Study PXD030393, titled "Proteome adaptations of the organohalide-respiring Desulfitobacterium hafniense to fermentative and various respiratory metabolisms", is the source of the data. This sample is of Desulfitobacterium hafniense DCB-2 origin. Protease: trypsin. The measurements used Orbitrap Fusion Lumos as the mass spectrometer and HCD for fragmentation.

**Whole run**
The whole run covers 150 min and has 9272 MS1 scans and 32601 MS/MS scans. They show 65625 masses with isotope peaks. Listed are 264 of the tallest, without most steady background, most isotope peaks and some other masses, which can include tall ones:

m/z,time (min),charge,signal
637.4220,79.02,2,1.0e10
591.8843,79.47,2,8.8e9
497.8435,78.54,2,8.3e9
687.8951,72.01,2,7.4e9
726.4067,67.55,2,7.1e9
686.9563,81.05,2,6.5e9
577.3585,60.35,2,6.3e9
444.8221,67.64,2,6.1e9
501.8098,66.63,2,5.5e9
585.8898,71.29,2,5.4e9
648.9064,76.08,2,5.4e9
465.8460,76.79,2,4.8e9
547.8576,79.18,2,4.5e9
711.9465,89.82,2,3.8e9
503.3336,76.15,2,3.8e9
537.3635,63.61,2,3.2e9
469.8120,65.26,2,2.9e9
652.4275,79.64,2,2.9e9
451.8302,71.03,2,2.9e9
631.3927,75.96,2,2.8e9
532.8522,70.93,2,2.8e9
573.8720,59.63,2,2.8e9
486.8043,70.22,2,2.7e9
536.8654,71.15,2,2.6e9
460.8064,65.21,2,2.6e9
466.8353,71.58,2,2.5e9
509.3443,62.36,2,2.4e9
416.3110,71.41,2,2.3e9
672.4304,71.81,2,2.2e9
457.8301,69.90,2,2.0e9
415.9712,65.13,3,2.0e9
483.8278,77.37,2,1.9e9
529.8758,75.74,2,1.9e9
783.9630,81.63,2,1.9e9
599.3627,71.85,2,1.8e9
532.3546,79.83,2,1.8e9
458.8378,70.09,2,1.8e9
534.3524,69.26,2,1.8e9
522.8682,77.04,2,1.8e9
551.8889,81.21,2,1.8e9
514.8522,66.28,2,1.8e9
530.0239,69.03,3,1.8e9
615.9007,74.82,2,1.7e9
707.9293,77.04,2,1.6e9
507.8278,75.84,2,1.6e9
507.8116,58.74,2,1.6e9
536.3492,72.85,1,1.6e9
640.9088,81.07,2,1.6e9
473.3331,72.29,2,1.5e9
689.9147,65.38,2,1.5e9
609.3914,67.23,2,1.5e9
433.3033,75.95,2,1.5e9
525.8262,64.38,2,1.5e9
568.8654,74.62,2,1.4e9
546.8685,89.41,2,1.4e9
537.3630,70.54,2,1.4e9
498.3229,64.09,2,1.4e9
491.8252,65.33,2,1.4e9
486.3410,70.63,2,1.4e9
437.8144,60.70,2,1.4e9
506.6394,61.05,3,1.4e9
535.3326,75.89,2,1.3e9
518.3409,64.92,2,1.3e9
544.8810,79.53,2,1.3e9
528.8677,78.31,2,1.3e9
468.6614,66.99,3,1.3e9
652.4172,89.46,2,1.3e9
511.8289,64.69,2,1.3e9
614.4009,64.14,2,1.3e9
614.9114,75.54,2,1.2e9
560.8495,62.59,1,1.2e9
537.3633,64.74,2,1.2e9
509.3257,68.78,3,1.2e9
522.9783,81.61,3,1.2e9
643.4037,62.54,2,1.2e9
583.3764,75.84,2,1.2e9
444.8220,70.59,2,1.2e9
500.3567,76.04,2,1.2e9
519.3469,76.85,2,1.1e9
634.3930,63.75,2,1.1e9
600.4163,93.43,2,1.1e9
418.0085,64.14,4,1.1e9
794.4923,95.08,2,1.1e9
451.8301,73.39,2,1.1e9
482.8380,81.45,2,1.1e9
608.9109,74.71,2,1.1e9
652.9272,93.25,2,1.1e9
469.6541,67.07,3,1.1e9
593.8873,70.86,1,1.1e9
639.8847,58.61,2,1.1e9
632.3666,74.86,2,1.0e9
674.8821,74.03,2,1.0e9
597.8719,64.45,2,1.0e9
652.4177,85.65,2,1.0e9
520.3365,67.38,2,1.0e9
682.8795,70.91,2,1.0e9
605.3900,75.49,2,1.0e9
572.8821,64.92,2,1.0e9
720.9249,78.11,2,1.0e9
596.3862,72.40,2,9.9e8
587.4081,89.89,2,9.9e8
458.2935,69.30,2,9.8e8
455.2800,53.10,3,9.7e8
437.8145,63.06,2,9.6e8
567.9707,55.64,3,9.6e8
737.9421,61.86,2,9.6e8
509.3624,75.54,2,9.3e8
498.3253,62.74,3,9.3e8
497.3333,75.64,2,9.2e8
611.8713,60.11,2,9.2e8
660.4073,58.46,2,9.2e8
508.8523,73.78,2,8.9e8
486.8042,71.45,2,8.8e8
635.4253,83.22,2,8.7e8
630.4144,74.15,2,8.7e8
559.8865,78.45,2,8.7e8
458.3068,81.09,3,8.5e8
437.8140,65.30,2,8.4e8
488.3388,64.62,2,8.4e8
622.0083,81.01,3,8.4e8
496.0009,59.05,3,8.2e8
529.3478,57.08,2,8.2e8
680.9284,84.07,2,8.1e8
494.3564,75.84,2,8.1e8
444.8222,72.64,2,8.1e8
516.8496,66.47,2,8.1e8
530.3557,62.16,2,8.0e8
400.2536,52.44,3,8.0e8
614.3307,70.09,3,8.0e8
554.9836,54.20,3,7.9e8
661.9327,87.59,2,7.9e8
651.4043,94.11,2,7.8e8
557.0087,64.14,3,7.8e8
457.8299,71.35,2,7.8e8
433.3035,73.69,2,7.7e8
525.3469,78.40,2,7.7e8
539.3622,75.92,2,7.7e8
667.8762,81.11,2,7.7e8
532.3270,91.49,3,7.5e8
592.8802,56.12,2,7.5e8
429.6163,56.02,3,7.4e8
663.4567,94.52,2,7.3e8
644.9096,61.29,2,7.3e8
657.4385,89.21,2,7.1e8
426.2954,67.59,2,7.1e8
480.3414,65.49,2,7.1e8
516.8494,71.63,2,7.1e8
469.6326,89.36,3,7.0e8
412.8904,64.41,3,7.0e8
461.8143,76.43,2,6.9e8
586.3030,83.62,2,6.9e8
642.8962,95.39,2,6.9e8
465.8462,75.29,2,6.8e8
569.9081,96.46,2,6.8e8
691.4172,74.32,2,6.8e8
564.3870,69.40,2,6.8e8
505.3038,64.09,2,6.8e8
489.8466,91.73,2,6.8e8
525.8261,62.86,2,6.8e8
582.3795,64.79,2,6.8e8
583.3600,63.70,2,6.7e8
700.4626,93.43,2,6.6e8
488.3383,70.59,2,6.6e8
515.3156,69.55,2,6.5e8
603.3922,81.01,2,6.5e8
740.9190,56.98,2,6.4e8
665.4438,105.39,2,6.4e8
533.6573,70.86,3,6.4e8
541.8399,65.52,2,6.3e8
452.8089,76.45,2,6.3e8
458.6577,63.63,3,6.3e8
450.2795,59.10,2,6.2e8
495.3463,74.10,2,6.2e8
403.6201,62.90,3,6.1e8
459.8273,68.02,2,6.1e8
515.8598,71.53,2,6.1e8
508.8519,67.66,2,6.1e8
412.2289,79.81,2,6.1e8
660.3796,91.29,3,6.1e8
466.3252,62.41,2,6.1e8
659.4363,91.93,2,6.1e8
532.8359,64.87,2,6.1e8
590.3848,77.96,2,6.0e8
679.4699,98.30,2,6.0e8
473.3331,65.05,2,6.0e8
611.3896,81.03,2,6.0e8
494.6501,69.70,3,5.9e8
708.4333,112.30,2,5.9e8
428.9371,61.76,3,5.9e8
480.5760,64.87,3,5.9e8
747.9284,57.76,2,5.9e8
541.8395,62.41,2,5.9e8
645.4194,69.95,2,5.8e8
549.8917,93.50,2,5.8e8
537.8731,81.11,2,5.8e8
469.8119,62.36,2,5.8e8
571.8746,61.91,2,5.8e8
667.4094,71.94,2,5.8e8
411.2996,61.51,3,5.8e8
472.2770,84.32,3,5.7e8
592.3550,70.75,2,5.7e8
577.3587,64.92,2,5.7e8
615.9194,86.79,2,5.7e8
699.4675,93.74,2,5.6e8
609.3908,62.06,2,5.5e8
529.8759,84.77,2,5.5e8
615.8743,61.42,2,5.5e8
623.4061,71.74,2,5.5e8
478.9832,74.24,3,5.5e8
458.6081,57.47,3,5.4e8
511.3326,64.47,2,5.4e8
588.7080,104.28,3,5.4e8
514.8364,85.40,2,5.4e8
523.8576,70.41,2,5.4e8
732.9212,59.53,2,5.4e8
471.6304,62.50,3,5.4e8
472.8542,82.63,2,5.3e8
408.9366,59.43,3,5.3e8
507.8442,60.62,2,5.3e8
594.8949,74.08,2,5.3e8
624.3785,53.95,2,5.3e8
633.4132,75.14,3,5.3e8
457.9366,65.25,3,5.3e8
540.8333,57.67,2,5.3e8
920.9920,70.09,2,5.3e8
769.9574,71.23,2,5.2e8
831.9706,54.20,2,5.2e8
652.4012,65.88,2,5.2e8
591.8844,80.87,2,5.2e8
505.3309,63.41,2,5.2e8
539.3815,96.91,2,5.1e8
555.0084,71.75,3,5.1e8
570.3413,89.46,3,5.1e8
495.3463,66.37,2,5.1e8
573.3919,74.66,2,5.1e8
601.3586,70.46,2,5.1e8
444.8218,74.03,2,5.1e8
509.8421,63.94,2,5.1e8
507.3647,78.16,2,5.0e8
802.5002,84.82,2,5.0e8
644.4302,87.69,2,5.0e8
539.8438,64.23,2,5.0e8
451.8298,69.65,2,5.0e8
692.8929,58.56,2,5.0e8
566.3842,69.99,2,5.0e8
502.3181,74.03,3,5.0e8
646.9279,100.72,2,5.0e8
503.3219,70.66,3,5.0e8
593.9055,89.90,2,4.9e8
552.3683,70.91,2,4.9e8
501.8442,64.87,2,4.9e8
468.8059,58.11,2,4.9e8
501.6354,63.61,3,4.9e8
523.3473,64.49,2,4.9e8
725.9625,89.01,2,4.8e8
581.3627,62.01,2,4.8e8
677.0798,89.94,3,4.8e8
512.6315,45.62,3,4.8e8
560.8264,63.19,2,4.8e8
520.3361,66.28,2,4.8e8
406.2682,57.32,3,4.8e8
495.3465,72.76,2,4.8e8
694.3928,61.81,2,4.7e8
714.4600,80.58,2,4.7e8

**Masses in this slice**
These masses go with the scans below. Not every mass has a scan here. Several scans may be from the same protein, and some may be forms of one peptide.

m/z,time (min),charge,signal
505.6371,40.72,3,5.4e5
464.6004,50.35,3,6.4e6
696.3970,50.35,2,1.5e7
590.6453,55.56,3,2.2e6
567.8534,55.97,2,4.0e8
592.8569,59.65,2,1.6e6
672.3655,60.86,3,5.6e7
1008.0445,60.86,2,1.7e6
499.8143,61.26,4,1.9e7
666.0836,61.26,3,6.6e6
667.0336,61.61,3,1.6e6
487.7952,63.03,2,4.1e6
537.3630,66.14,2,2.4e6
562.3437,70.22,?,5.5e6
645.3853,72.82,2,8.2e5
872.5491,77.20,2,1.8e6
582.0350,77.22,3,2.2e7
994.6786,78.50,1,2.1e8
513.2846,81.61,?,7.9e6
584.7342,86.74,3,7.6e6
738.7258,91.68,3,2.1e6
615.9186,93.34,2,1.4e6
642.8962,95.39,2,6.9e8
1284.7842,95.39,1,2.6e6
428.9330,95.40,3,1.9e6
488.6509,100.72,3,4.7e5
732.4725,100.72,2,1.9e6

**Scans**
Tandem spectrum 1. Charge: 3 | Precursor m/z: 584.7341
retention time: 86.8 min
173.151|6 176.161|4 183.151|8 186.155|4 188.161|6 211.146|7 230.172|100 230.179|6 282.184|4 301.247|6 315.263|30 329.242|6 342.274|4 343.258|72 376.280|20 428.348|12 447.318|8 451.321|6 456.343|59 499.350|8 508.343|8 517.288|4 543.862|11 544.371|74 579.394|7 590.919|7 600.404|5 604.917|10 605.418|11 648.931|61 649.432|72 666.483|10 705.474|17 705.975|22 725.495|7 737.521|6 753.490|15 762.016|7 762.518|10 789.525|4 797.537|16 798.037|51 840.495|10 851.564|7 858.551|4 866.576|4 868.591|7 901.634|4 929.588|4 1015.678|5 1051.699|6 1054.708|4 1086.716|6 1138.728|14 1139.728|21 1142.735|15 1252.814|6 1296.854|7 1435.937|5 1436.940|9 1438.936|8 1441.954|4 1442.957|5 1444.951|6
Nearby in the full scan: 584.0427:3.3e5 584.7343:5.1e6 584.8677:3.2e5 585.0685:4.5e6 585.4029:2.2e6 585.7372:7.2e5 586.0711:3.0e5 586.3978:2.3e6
Peak annotations: y1 +K(+229.16) 376.28, y2 +A 447.32, y3 +P 544.37, y4 +K(+229.16) 901.63, y4^2 451.32, y5 +N 1015.68, y5^2 508.34, y6 +A 1086.72, y6^2 543.86, y7^2 +L 600.40, y8 +P 1296.85, y8^2 648.93, y9^2 +L 705.47, b1 +(+229.16)-L 343.26, b2 +L 456.34, b4 +PL 666.48, b5 +A 737.52, b6 +N 851.56, b7^2 +K(+229.16) 604.92, a1 315.26, a2 428.35, int LP-28 183.15, int LP 211.15, int PLA 282.18, int PLANK(+229.16) 753.49, intact tag 230.17, b7^2 iso1 605.42, y8^2 iso1 649.43, y9^2 iso1 705.98
What it could be: {"(+229.16)-LLPLANK(+229.16)PAK(+229.16)": 0.99}
Protein: Uncharacterized protein (Dhaf_2465, B8FU79)

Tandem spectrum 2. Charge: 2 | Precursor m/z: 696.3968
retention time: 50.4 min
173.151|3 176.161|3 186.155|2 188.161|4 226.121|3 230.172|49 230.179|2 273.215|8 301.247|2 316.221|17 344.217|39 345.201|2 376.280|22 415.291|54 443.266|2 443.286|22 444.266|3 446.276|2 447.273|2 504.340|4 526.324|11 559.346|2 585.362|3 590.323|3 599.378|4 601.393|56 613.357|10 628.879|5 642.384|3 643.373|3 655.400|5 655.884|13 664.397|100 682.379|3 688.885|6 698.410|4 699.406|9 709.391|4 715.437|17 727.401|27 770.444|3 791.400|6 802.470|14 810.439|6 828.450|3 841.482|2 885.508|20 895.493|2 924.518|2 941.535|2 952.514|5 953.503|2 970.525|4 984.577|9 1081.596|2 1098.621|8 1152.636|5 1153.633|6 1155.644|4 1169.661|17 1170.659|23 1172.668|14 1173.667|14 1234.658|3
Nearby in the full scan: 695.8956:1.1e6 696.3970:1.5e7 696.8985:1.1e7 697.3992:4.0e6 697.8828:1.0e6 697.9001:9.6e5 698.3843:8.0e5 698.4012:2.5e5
Peak annotations: y1 +K(+229.16) 376.28, y2 +Q 504.34, y3 +P 601.39, y4 +N 715.44, y5 +S 802.47, b1 +(+229.16)-N 344.22, b2 +V 443.29, b3 +M(+15.99) 590.32, b5 +SN 791.40, y4-17 698.41, y6-64 885.51, y7-64 984.58, b3-64 526.32, b4-64 613.36, b5-64 727.40, b7-64 952.51, a1 316.22, a2 415.29, precursor-64^2 664.40, intact tag 230.17
What it could be: {"(+229.16)-NVM(+15.99)SNPQK(+229.16)": 0.99}
Protein: Uncharacterized protein (Dhaf_2923, B8FYM3)

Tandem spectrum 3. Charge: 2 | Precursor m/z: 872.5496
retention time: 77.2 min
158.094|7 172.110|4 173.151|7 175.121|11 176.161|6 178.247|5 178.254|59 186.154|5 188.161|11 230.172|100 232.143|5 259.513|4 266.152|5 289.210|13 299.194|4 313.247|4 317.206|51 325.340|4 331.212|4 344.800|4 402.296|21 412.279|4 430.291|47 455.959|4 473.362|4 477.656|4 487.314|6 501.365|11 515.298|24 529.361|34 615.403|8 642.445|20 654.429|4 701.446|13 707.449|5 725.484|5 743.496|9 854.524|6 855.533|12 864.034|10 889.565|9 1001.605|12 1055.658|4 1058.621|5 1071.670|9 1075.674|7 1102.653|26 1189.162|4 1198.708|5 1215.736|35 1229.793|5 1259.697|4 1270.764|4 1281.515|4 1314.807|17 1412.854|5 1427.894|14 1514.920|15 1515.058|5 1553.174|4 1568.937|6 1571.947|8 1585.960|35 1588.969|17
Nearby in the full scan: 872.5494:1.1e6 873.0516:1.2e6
Peak annotations: y1 +R 175.12, y2 +G 232.14, y3 +V 331.21, y5 +PS 515.30, y7 +EK(+229.16) 1001.61, y8 +T 1102.65, y9 +L 1215.74, y10 +V 1314.81, y11 +L 1427.89, b1 +(+229.16)-S 317.21, b2 +L 430.29, b3 +V 529.36, b4 +L 642.45, b5 +T 743.50, b7 +EK(+229.16) 1229.79, b7^2 615.40, b9^2 +PS 707.45, y1-17 158.09, y6-17 855.53, y9-17 1198.71, b2-18 412.28, b5-18 725.48, b6-18 854.52, a1 289.21, a2 402.30, a3 501.37, precursor-17^2 864.03, int EK(+229.16) 487.31, int LTEK(+229.16) 701.45, intact tag 230.17
What it could be: {"(+229.16)-SLVLTEK(+229.16)PSVGR": 0.99}
Protein: DNA topoisomerase 3 (topB, B8FZ29)

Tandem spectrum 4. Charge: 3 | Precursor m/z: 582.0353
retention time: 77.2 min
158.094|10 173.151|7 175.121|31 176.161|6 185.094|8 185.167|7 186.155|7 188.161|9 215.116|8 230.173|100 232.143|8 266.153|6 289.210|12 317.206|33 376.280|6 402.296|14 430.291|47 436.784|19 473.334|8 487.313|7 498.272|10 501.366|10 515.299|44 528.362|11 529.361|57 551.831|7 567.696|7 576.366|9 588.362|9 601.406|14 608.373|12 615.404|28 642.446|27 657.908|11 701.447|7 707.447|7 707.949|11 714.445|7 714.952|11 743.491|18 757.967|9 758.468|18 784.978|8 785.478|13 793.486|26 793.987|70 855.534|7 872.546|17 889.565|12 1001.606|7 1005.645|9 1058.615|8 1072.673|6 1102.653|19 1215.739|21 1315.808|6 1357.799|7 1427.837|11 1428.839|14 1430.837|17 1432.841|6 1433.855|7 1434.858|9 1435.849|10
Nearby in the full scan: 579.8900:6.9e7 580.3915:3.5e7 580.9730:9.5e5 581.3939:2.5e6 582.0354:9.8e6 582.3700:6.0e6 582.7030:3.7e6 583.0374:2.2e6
The same neutral mass as scan 3, at another charge and at about the same time. Shared peaks include that scan's b7^2, b9^2, y1, y2, y5, y7, y8 and y9.
Peak annotations: y1 +R 175.12, y2 +G 232.14, y5 +PSV 515.30, y6^2 +K(+229.16) 436.78, y7 +E 1001.61, y8 +T 1102.65, y8^2 551.83, y9 +L 1215.74, y9^2 608.37, y10^2 +V 657.91, y11^2 +L 714.45, b1 +(+229.16)-S 317.21, b2 +L 430.29, b3 +V 529.36, b4 +L 642.45, b5 +T 743.49, b6 +E 872.55, b7^2 +K(+229.16) 615.40, b9^2 +PS 707.45, y1-17 158.09, y2-17 215.12, y5-17 498.27, y6-17 855.53, a1 289.21, a2 402.30, a3 501.37, int PS 185.09, int EK(+229.16) 487.31, int TEK(+229.16) 588.36, int LTEK(+229.16) 701.45, intact tag 230.17, b9^2 iso1 707.95, y11^2 iso1 714.95
What it could be: {"(+229.16)-SLVLTEK(+229.16)PSVGR": 0.99}
Protein: DNA topoisomerase 3 (topB, B8FZ29)

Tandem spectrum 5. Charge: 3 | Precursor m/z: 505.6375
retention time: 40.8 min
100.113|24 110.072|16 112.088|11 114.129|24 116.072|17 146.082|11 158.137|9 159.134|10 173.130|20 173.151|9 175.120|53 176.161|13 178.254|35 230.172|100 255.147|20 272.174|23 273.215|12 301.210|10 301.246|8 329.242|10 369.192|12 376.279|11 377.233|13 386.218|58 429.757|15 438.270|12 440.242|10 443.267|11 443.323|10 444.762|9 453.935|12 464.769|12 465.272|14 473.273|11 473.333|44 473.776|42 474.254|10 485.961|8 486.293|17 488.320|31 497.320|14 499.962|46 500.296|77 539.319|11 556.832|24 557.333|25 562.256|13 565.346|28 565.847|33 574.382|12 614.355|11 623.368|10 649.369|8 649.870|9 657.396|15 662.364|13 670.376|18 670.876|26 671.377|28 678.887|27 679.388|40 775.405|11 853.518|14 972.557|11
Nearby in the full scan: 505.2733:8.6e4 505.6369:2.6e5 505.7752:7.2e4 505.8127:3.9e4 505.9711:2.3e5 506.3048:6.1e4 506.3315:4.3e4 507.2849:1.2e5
Peak annotations: y1 +R 175.12, y2 +P 272.17, y3 +N 386.22, y5^2 +K(+229.16)D 429.76, b1 +(+229.16)-V 329.24, b4 +RGD 657.40, b6^2 +K(+229.16)D 565.35, y2-17 255.15, y3-17 369.19, b6-17^2 556.83, a1 301.25, precursor-17^3 499.96, immonium R-17 112.09, intact tag 230.17, precursor-17^3 iso1 500.30, b6-17^2 iso1 557.33, b6^2 iso1 565.85
What it could be: {"(+229.16)-VRGDK(+229.16)DNPR": 0.70}
Protein: Molybdopterin oxidoreductase (Dhaf_2648, B8FW62), if the peptide is right

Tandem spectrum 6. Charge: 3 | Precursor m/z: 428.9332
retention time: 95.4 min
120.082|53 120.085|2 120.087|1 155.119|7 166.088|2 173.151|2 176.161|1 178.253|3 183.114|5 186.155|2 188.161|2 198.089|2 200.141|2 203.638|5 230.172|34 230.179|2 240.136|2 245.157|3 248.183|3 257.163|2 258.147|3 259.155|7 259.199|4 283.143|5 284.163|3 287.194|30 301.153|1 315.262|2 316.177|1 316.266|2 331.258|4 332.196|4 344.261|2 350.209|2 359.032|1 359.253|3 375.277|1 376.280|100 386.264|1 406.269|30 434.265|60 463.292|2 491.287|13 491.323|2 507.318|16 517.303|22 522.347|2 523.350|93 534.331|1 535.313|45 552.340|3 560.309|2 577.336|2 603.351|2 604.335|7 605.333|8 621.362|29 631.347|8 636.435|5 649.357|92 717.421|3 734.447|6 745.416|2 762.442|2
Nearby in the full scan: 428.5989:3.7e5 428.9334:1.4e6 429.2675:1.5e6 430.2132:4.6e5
Peak annotations: y1 +K(+229.16) 376.28, y2 +F 523.35, y3 +I 636.44, b1 +(+229.16)-G 287.19, b2 +F 434.27, b3 +T 535.31, b4 +N 649.36, b5 +I 762.44, y1-17 359.25, y6-17^2 491.29, b3-18 517.30, b4-18 631.35, b5-17 745.42, a1 259.20, a2 406.27, a3 507.32, a4 621.36, a5 734.45, immonium F 120.08, intact tag 230.17
What it could be: {"(+229.16)-GFTNIFK(+229.16)": 0.99}
Protein: Large ribosomal subunit protein uL15 (rplO, B8G1Y5)

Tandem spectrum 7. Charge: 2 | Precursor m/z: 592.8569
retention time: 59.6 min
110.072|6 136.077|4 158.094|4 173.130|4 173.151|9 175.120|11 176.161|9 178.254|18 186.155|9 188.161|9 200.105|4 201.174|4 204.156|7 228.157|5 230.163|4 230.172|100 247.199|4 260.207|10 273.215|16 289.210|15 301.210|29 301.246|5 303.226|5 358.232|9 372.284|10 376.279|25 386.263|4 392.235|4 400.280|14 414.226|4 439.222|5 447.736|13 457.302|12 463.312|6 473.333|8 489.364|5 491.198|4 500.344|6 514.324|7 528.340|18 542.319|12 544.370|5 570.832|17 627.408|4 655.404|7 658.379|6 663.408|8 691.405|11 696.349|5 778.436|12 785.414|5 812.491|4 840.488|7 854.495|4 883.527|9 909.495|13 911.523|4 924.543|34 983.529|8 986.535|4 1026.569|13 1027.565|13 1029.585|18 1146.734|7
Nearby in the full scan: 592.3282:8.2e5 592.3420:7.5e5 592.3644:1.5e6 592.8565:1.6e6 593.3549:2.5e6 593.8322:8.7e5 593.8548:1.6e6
Peak annotations: none made
What it could be: none found

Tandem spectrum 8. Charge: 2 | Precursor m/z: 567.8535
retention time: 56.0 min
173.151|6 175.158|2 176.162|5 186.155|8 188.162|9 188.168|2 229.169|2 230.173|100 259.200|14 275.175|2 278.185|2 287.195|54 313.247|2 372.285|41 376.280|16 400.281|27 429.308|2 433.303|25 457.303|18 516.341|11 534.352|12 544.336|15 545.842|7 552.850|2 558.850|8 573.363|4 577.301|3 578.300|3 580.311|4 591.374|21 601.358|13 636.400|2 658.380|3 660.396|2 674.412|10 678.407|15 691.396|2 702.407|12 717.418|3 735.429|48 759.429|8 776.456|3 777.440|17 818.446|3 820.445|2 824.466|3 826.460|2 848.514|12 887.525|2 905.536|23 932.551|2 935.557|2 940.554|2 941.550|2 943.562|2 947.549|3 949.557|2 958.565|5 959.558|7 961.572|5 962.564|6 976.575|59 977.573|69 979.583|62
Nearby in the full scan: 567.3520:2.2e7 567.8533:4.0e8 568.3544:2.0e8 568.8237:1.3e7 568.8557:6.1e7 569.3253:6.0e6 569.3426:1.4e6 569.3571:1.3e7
Peak annotations: y1 +K(+229.16) 376.28, y2 +G 433.30, y3 +T 534.35, y4 +G 591.37, y5 +S 678.41, y6 +G 735.43, y7 +I 848.51, b1 +(+229.16)-G 287.20, b2 +I 400.28, b3 +G 457.30, b4 +S 544.34, b5 +G 601.36, b6 +T 702.41, b7 +G 759.43, y3-18 516.34, y4-18 573.36, y5-18 660.40, y6-18 717.42, a1 259.20, a2 372.29, a3 429.31, a6 674.41, precursor-18^2 558.85, intact tag 230.17
What it could be: {"(+229.16)-GIGSGTGK(+229.16)": 0.99}
Protein: Large ribosomal subunit protein uL15 (rplO, B8G1Y5)

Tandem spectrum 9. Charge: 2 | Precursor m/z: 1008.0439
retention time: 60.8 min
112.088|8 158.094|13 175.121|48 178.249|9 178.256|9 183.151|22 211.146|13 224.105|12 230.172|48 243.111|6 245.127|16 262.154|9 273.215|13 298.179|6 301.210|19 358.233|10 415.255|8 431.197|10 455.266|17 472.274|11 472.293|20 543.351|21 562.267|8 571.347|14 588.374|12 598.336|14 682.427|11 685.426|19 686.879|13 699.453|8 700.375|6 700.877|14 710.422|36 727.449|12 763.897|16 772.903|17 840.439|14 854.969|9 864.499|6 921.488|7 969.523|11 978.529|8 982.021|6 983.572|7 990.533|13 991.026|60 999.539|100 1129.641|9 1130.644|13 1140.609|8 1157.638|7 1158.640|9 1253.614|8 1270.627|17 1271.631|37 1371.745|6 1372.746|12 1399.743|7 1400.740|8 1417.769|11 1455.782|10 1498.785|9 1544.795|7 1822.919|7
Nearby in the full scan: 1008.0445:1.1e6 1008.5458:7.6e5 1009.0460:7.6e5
Peak annotations: none made
What it could be: not identified

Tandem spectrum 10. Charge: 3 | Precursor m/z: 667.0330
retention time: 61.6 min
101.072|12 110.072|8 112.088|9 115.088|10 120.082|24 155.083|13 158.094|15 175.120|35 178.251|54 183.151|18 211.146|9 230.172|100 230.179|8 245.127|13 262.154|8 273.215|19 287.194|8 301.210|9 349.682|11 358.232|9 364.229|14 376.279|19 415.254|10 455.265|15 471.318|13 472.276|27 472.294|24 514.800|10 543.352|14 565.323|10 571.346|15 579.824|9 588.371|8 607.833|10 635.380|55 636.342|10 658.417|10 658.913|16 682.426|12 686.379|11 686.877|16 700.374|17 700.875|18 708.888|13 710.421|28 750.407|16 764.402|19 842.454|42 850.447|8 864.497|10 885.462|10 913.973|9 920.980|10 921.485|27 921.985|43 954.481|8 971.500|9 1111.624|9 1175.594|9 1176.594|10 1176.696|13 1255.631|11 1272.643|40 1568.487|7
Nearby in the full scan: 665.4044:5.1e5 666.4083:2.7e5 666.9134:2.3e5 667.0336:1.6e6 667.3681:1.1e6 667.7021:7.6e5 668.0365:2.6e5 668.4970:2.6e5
Peak annotations: y1 +R 175.12, y2 +S 262.15, y4 +PL 472.29, y8 842.45, y9 +E 971.50, y11 +GF 1175.59, y12 +P 1272.64, b1 +(+229.16)-A 301.21, b2 +G 358.23, b3 +G 415.25, b4 +G 472.28, b5 +V 571.35, b6^2 +R 364.23, b9^2 +PGF 514.80, b11^2 +EG 607.83, b12^2 +G 636.34, b13^2 +Q 700.37, b14^2 +Q 764.40, y1-17 158.09, y2-17 245.13, y4-17 455.27, y9-17 954.48, b6-17 710.42, b8-17 864.50, a1 273.22, a5 543.35, int PG 155.08, int PL-28 183.15, int PL 211.15, immonium Q 101.07, immonium R-17 112.09, immonium F 120.08, intact tag 230.17, b13^2 iso1 700.88, y11 iso1 1176.59
What it could be: {"(+229.16)-AGGGVRPGFEGGQQPLSR": 0.99}
Protein: Large ribosomal subunit protein uL15 (rplO, B8G1Y5)

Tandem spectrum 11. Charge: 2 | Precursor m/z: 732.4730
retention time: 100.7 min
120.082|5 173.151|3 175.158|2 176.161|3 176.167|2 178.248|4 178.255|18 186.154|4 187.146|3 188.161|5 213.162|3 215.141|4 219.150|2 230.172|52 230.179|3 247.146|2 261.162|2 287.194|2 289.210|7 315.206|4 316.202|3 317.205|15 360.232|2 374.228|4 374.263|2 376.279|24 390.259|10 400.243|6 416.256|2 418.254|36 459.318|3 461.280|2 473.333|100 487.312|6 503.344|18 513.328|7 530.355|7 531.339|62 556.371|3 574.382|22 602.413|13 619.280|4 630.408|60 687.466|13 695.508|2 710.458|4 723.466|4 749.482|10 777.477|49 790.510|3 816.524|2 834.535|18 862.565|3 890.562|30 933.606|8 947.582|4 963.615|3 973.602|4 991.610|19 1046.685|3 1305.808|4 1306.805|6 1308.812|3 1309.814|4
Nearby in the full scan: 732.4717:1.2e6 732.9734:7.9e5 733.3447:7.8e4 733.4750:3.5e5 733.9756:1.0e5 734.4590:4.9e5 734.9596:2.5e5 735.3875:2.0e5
Peak annotations: y1 +K(+229.16) 376.28, y2 +P 473.33, y3 +T 574.38, y4 +L 687.47, y5 +F 834.54, y6 +V 933.61, y7 +L 1046.69, b1 +(+229.16)-S 317.21, b2 +T 418.25, b3 +L 531.34, b4 +V 630.41, b5 +F 777.48, b6 +L 890.56, b7 +T 991.61, y3-18 556.37, y5-18 816.52, b2-18 400.24, b3-18 513.33, b7-18 973.60, a1 289.21, a2 390.26, a3 503.34, a4 602.41, a5 749.48, a6 862.57, a7 963.62, precursor-18^2 723.47, int TL-28 187.15, int LV 213.16, int TL 215.14, int VF-28 219.15, int VF 247.15, int FL 261.16, int LVF 360.23, int TLVF 461.28, immonium F 120.08, intact tag 230.17
What it could be: {"(+229.16)-STLVFLTPK(+229.16)": 0.99}
Protein: Transcriptional regulator, MarR family (Dhaf_1747, B8FPX9)

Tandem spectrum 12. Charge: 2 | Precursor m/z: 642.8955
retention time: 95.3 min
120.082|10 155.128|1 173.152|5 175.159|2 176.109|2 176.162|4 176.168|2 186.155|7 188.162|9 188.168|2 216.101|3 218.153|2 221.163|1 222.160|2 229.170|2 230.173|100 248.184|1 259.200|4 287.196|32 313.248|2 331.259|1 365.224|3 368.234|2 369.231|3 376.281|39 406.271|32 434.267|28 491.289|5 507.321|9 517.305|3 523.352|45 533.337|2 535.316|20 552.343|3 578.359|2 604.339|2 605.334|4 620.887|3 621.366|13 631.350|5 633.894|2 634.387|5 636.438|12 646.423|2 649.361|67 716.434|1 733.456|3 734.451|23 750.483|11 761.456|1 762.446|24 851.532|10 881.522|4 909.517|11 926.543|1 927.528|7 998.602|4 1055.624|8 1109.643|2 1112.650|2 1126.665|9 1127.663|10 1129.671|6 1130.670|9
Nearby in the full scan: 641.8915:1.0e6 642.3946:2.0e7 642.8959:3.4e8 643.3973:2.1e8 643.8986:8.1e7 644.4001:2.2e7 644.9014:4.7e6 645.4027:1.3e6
The same neutral mass as scan 6, at another charge and at about the same time. Recurring here: scan 6's b1, b2, b3, b4, b5, y1, y2 and y3.
Peak annotations: y1 +K(+229.16) 376.28, y2 +F 523.35, y3 +I 636.44, y4 +N 750.48, y5 +T 851.53, y6 +F 998.60, b1 +(+229.16)-G 287.20, b2 +F 434.27, b3 +T 535.32, b4 +N 649.36, b5 +I 762.45, b6 +F 909.52, y4-17 733.46, y6-17^2 491.29, b3-18 517.31, b4-18 631.35, a1 259.20, a2 406.27, a3 507.32, a4 621.37, a5 734.45, a6 881.52, precursor-18^2 633.89, precursor-17^2 634.39, int TN 216.10, immonium F 120.08, intact tag 230.17
What it could be: {"(+229.16)-GFTNIFK(+229.16)": 0.99}
Protein: Large ribosomal subunit protein uL15 (rplO, B8G1Y5)

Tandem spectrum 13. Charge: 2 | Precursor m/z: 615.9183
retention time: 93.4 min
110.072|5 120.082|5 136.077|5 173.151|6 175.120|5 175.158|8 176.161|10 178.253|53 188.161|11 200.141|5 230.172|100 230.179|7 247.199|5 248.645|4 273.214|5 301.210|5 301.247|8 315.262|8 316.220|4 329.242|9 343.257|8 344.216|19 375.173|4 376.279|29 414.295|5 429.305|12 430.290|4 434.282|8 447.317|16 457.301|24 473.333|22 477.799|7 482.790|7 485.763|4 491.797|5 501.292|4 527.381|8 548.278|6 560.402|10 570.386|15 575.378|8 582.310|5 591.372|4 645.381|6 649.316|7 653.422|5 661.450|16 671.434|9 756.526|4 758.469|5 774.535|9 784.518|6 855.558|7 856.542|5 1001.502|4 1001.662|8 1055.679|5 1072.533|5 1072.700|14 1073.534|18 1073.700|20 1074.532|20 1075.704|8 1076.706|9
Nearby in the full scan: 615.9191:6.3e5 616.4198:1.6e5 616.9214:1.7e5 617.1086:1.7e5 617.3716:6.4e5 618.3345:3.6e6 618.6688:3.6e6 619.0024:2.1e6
Peak annotations: y1 +K(+229.16) 376.28, y2 +A 447.32, y3 +L 560.40, y4 +T 661.45, y5 +L 774.54, b1 +(+229.16)-N 344.22, b2 +L 457.30, b3 +L 570.39, b4 +T 671.43, b5 +L 784.52, b6 +A 855.56, y2-17 430.29, y5-18 756.53, b4-18 653.42, a1 316.22, a2 429.31, intact tag 230.17
What it could be: {"(+229.16)-NLLTLAK(+229.16)": 0.99}
Protein: histidine kinase (Dhaf_2302, B8FT99)

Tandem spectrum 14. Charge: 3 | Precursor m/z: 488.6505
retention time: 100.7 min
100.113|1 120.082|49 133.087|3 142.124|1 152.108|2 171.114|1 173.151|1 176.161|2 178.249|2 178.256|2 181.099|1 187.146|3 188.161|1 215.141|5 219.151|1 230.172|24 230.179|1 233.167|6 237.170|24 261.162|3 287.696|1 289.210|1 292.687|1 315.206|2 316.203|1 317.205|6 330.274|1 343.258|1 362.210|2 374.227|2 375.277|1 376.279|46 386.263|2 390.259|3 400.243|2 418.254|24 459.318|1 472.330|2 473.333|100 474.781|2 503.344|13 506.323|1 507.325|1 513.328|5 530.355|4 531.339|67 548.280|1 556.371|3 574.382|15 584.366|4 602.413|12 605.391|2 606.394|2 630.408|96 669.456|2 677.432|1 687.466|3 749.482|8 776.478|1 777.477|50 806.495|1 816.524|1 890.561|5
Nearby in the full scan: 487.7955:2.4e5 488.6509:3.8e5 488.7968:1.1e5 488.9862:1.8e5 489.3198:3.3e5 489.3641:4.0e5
Same neutral mass as scan 11, in a different charge state and at about the same time. The peaks in common include that scan's b3, b4, b5, b6, y1, y2, y3 and y4.
Peak annotations: y1 +K(+229.16) 376.28, y2 +P 473.33, y2^2 237.17, y3 +T 574.38, y3^2 287.70, y4 +L 687.47, b1 +(+229.16)-S 317.21, b2 +T 418.25, b3 +L 531.34, b4 +V 630.41, b5 +F 777.48, b6 +L 890.56, y3-18 556.37, y4-18 669.46, y5-18 816.52, b2-18 400.24, b3-18 513.33, a1 289.21, a2 390.26, a3 503.34, a4 602.41, a5 749.48, int TL-28 187.15, int TL 215.14, int FL-28 233.17, int FL 261.16, int FLT 362.21, immonium F 120.08, intact tag 230.17
What it could be: {"(+229.16)-STLVFLTPK(+229.16)": 0.99}
Protein: Transcriptional regulator, MarR family (Dhaf_1747, B8FPX9)

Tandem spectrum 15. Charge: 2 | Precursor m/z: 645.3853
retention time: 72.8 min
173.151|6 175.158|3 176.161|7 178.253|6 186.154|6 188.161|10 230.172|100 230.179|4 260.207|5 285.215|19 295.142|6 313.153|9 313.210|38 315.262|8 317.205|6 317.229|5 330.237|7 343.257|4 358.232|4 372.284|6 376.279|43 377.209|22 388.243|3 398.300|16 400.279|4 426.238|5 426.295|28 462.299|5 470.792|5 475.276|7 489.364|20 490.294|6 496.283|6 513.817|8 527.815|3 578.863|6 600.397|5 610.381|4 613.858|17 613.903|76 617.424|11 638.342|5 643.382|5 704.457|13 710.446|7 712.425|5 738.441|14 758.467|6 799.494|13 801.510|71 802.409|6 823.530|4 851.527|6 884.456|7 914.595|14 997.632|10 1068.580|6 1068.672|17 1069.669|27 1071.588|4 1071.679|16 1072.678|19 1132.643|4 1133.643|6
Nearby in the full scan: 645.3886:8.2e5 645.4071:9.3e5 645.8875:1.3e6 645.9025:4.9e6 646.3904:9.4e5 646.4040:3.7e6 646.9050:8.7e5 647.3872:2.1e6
Peak annotations: y1 +K(+229.16) 376.28, y2 +L 489.36, b1 +(+229.16)-S 317.21, b2 +A 388.24, b3 +S 475.28, b4 +Y 638.34, intact tag 230.17
What it could be: {"(+229.16)-SASYYLK(+229.16)": 0.90}
Protein: Mg2 transporter protein CorA family protein (Dhaf_3494, B8FQ51)

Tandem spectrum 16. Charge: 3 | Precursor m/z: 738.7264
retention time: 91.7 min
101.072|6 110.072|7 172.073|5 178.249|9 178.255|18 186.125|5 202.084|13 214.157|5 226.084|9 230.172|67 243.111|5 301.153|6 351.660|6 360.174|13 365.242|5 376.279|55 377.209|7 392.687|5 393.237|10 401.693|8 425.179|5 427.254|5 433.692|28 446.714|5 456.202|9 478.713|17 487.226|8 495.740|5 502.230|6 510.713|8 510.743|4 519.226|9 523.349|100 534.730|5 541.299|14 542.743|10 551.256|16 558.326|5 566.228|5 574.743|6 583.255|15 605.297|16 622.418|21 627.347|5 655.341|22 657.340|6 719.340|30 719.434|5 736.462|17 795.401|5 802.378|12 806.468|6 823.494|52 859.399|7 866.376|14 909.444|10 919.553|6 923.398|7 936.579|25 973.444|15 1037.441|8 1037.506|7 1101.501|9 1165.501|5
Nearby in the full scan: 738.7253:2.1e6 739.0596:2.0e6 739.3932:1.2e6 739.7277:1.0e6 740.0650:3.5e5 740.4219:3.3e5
Peak annotations: y1 +K(+229.16) 376.28, y2 +F 523.35, y3 +V 622.42, y4 +N 736.46, y5 +S 823.49, y6 +I 936.58, b1 +(+229.16)-M(+15.99) 377.21, b3 +NN 605.30, b4 +N 719.34, b5 +M(+15.99) 866.38, b6 +G 923.40, b7 +N 1037.44, b8 +Q 1165.50, y4-17 719.43, y5-17 806.47, y6-17 919.55, b2-64 427.25, b3-64 541.30, b4-64 655.34, b5-64 802.38, b6-64 859.40, b7-64 973.44, b8-64 1101.50, int GN 172.07, int SN 202.08, int NQ 243.11, int SNV 301.15, immonium Q 101.07, intact tag 230.17
What it could be: {"(+229.16)-M(+15.99)NNNM(+15.99)GNQLISNVFK(+229.16)": 0.99}
Protein: Transcriptional regulator, ArsR family (Dhaf_1216, B8G158)

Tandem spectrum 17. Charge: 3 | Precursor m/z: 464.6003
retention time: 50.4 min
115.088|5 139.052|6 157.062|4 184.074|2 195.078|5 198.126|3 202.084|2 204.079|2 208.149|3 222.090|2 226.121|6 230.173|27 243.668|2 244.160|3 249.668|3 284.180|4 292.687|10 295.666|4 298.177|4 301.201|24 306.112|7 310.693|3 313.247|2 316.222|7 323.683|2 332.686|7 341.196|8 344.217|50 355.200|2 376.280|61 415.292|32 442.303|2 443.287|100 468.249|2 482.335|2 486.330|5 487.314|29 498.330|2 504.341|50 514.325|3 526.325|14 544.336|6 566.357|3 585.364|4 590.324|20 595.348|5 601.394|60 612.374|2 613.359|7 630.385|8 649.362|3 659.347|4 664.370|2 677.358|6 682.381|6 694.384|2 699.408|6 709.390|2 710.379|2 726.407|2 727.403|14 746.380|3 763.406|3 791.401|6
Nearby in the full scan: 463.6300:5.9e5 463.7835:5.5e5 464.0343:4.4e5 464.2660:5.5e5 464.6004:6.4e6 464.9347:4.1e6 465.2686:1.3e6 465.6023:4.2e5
Same neutral mass as scan 2, at another charge and at about the same time. Recurring here: scan 2's b1, b2, b3, b5, y1, y2 and y3.
Peak annotations: y1 +K(+229.16) 376.28, y2 +Q 504.34, y3 +P 601.39, y3^2 301.20, b1 +(+229.16)-N 344.22, b2 +V 443.29, b3 +M(+15.99) 590.32, b4 +S 677.36, b5 +N 791.40, y2-18 486.33, y2-17 487.31, y2-17^2 244.16, y3-17^2 292.69, b3-64 526.33, b4-64 613.36, b4-18 659.35, b5-64 727.40, a1 316.22, a2 415.29, a4 649.36, a5 763.41, int SN-18 184.07, int PQ-28 198.13, int SN 202.08, int PQ 226.12, intact tag 230.17
What it could be: {"(+229.16)-NVM(+15.99)SNPQK(+229.16)": 0.99}
Protein: Uncharacterized protein (Dhaf_2923, B8FYM3)

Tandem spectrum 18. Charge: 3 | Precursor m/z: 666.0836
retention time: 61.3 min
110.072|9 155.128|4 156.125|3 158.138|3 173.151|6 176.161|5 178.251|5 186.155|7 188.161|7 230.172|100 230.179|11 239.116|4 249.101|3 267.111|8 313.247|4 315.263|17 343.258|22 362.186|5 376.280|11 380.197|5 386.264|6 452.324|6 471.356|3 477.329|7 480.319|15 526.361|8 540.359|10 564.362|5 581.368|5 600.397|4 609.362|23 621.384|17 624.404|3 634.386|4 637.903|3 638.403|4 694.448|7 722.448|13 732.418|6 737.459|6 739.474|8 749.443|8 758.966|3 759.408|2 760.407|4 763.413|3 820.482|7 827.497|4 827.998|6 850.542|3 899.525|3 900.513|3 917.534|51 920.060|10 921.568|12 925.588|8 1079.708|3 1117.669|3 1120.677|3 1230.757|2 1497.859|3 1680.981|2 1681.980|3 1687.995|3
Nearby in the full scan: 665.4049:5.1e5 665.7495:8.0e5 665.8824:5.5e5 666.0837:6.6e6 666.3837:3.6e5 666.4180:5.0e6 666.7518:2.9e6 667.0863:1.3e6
Peak annotations: y1 +K(+229.16) 376.28, y2 +T 477.33, y3 +S 564.36, y4 +G 621.38, y5 +Q 749.44, y6 +A 820.48, y7 +P 917.53, y8^2 +K(+229.16) 637.90, y9^2 +L 694.45, y10^2 +E 758.97, y11^2 +H 827.50, b1 +(+229.16)-L 343.26, b2 +H 480.32, b3 +E 609.36, b4 +L 722.45, b5 +K(+229.16) 1079.71, b5^2 540.36, b7^2 +PA 624.40, y5-17 732.42, y7-18 899.53, y7-17 900.51, a1 315.26, a2 452.32, a3 581.37, int HE-28 239.12, int HE-18 249.10, int HE 267.11, int HEL-18 362.19, int HEL 380.20, int LK(+229.16) 471.36, int K(+229.16)PA 526.36, int ELK(+229.16) 600.40, int HELK(+229.16) 737.46, immonium H 110.07, intact tag 230.17, y8^2 iso1 638.40, y11^2 iso1 828.00
What it could be: {"(+229.16)-LHELK(+229.16)PAQGSTK(+229.16)": 0.99}
Protein: Large ribosomal subunit protein uL15 (rplO, B8G1Y5)

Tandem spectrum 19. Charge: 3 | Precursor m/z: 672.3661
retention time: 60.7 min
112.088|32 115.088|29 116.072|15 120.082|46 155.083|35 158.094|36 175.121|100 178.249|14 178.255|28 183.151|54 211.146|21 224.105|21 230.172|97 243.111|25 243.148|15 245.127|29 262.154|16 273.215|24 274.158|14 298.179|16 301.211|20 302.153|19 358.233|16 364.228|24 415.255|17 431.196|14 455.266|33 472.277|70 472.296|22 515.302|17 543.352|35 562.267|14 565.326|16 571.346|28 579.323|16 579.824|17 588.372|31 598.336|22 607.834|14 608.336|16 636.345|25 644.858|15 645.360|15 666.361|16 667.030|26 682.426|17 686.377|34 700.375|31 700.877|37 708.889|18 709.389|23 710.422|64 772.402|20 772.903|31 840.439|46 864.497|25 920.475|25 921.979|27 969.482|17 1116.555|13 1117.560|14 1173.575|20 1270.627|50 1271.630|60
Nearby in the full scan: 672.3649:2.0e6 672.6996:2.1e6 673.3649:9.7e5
Peak annotations: none made
What it could be: no confident match

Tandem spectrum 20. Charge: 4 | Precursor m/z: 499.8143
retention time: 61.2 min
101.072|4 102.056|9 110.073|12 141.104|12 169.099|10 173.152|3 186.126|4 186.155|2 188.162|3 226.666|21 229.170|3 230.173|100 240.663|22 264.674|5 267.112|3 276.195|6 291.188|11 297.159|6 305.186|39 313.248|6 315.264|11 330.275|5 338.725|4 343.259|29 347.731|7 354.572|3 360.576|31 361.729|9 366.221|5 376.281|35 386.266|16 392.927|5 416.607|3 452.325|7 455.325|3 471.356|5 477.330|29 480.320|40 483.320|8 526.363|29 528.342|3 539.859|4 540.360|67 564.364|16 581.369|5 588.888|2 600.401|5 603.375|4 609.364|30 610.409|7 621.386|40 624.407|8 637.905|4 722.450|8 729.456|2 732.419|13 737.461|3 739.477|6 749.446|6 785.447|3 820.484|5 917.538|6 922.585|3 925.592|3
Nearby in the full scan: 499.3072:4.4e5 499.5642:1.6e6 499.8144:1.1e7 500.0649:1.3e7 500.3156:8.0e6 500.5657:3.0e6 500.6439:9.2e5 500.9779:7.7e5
The same neutral mass as scan 18, at another charge and at about the same time. The peaks in common include scan 18's y1, y2, y3, y4, y5, y6, y7 and y8^2.
Peak annotations: y1 +K(+229.16) 376.28, y2 +T 477.33, y3 +S 564.36, y4 +G 621.39, y5 +Q 749.45, y6 +A 820.48, y7 +P 917.54, y8^2 +K(+229.16) 637.91, b1 +(+229.16)-L 343.26, b2 +H 480.32, b2^2 240.66, b3 +E 609.36, b3^2 305.19, b4 +L 722.45, b4^2 361.73, b5^2 +K(+229.16) 540.36, b5^3 360.58, b6^2 +P 588.89, b6^3 392.93, b7^2 +A 624.41, b7^3 416.61, y4-18 603.38, y5-17 732.42, y5-18^2 366.22, a1 315.26, a2 452.33, a3 581.37, int PA-28 141.10, int PA 169.10, int HE 267.11, int PAQ 297.16, int K(+229.16)P 455.33, int LK(+229.16) 471.36, int K(+229.16)PA 526.36, int ELK(+229.16) 600.40, int HELK(+229.16) 737.46, immonium Q 101.07, immonium E 102.06, immonium H 110.07, intact tag 230.17
What it could be: {"(+229.16)-LHELK(+229.16)PAQGSTK(+229.16)": 0.99}
Protein: Large ribosomal subunit protein uL15 (rplO, B8G1Y5)

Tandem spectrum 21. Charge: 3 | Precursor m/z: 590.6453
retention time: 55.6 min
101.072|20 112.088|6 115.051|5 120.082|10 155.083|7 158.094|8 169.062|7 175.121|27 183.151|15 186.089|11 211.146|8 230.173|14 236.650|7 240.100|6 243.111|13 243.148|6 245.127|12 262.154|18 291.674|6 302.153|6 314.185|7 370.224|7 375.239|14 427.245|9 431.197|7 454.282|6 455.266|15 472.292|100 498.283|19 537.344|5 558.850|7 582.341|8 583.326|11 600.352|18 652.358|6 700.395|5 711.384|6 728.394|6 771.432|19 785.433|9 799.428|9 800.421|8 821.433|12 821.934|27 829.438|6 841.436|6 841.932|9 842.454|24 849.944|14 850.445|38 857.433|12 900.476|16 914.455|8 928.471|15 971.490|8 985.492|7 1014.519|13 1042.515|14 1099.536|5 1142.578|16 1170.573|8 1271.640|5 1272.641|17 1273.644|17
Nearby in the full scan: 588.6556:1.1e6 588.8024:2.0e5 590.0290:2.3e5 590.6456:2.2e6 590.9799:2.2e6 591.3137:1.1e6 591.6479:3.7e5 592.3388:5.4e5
Relative to scan 10, the neutral mass is about 229.16 Da lighter. Shared peaks include that scan's y1, y2, y4, y8 and y12. Moved by the same mass: that scan's b3 to 186.09, b4 to 243.11.
Peak annotations: y1 +R 175.12, y2 +S 262.15, y3 +L 375.24, y4 +P 472.29, y4^2 236.65, y5 +Q 600.35, y7 +GQ 785.43, y8 +G 842.45, y12 1272.64, y16^2 821.43, y17^2 +G 849.94, b3 +AGG 186.09, b4 +G 243.11, b6 +VR 498.28, b8 +PG 652.36, b9 +F 799.43, b10 +E 928.47, b11 +G 985.49, b12 +G 1042.52, b13 +Q 1170.57, y2-17 245.13, y4-18 454.28, y4-17 455.27, y5-18 582.34, y5-17 583.33, y5-18^2 291.67, y6-17 711.38, y17-17^2 841.44, a2 101.07, a3 158.09, a9 771.43, a10 900.48, a12 1014.52, a13 1142.58, int GG 115.05, int PG 155.08, int PL-28 183.15, int PL 211.15, int PGF 302.15, int GGVR 370.22, int PGFE 431.20, immonium R-17 112.09, immonium F 120.08, y17-17^2 iso1 841.93, y12 iso1 1273.64
What it could be: {"AGGGVRPGFEGGQQPLSR": 0.99}
Protein: Large ribosomal subunit protein uL15 (rplO, B8G1Y5)

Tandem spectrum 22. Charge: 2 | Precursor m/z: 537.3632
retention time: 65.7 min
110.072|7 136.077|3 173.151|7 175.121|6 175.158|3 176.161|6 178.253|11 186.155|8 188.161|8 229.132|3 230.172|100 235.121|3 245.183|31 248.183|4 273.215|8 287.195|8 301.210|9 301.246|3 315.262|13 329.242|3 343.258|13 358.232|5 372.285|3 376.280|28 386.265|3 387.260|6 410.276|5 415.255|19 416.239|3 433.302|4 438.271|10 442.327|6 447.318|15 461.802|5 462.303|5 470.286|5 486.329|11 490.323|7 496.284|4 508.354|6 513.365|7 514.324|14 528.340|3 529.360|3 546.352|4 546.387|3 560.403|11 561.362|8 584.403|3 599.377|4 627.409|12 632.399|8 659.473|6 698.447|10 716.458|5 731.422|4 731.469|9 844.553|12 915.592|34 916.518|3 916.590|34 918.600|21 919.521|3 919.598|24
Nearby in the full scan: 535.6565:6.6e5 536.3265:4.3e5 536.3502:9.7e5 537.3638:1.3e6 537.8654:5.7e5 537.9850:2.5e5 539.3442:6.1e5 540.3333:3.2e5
Peak annotations: y1 +K(+229.16) 376.28, y2 +G 433.30, y3 +G 490.32, y4 +A 561.36, y5 +A 632.40, y6 +V 731.47, b1 +(+229.16)-I 343.26, b2 +V 442.33, b3 +A 513.37, b4 +A 584.40, b6 +GG 698.45, a1 315.26, intact tag 230.17
What it could be: {"(+229.16)-IVAAGGK(+229.16)": 0.90}
Protein: Large ribosomal subunit protein uL15 (rplO, B8G1Y5)

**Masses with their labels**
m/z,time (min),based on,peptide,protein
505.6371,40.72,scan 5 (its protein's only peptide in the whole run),(+229.16)-VRGDK(+229.16)DNPR (uncertain),"Molybdopterin oxidoreductase (B8FW62), if the peptide is right (rests on one peptide)"
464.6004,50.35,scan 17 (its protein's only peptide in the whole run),(+229.16)-NVM(+15.99)SNPQK(+229.16),Uncharacterized protein (B8FYM3) (rests on one peptide)
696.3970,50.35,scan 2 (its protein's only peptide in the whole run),(+229.16)-NVM(+15.99)SNPQK(+229.16),Uncharacterized protein (B8FYM3) (rests on one peptide)
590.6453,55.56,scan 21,AGGGVRPGFEGGQQPLSR,rplO
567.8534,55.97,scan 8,(+229.16)-GIGSGTGK(+229.16),rplO
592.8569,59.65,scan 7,unlabelled,-
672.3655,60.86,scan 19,unlabelled,-
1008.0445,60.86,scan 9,unlabelled,-
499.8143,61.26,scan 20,(+229.16)-LHELK(+229.16)PAQGSTK(+229.16),rplO
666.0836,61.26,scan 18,(+229.16)-LHELK(+229.16)PAQGSTK(+229.16),rplO
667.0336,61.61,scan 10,(+229.16)-AGGGVRPGFEGGQQPLSR,rplO
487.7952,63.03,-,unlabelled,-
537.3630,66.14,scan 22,(+229.16)-IVAAGGK(+229.16),rplO
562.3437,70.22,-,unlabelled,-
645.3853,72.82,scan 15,(+229.16)-SASYYLK(+229.16),Mg2 transporter protein CorA family protein (B8FQ51)
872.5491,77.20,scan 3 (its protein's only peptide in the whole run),(+229.16)-SLVLTEK(+229.16)PSVGR,topB (rests on one peptide)
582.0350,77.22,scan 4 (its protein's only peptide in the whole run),(+229.16)-SLVLTEK(+229.16)PSVGR,topB (rests on one peptide)
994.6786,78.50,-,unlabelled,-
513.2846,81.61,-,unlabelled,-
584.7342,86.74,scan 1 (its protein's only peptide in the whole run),(+229.16)-LLPLANK(+229.16)PAK(+229.16),Uncharacterized protein (B8FU79) (rests on one peptide)
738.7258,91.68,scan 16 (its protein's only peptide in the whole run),(+229.16)-M(+15.99)NNNM(+15.99)GNQLISNVFK(+229.16),"Transcriptional regulator, ArsR family (B8G158) (rests on one peptide)"
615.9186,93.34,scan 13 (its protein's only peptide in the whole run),(+229.16)-NLLTLAK(+229.16),histidine kinase (B8FT99) (rests on one peptide)
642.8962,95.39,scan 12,(+229.16)-GFTNIFK(+229.16),rplO
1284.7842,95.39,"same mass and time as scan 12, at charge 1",(+229.16)-GFTNIFK(+229.16),rplO
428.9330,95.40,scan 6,(+229.16)-GFTNIFK(+229.16),rplO
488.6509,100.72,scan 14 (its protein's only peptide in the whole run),(+229.16)-STLVFLTPK(+229.16),"Transcriptional regulator, MarR family (B8FPX9) (rests on one peptide)"
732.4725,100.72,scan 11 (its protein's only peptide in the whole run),(+229.16)-STLVFLTPK(+229.16),"Transcriptional regulator, MarR family (B8FPX9) (rests on one peptide)"

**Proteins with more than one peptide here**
- Scans 6, 8, 10, 12, 18, 20, 21 and 22: 5 peptides of Large ribosomal subunit protein uL15 (rplO, B8G1Y5). These scans cover residues 3-14, 22-29, 42-59, 65-71 and 137-143 of its 147 residues.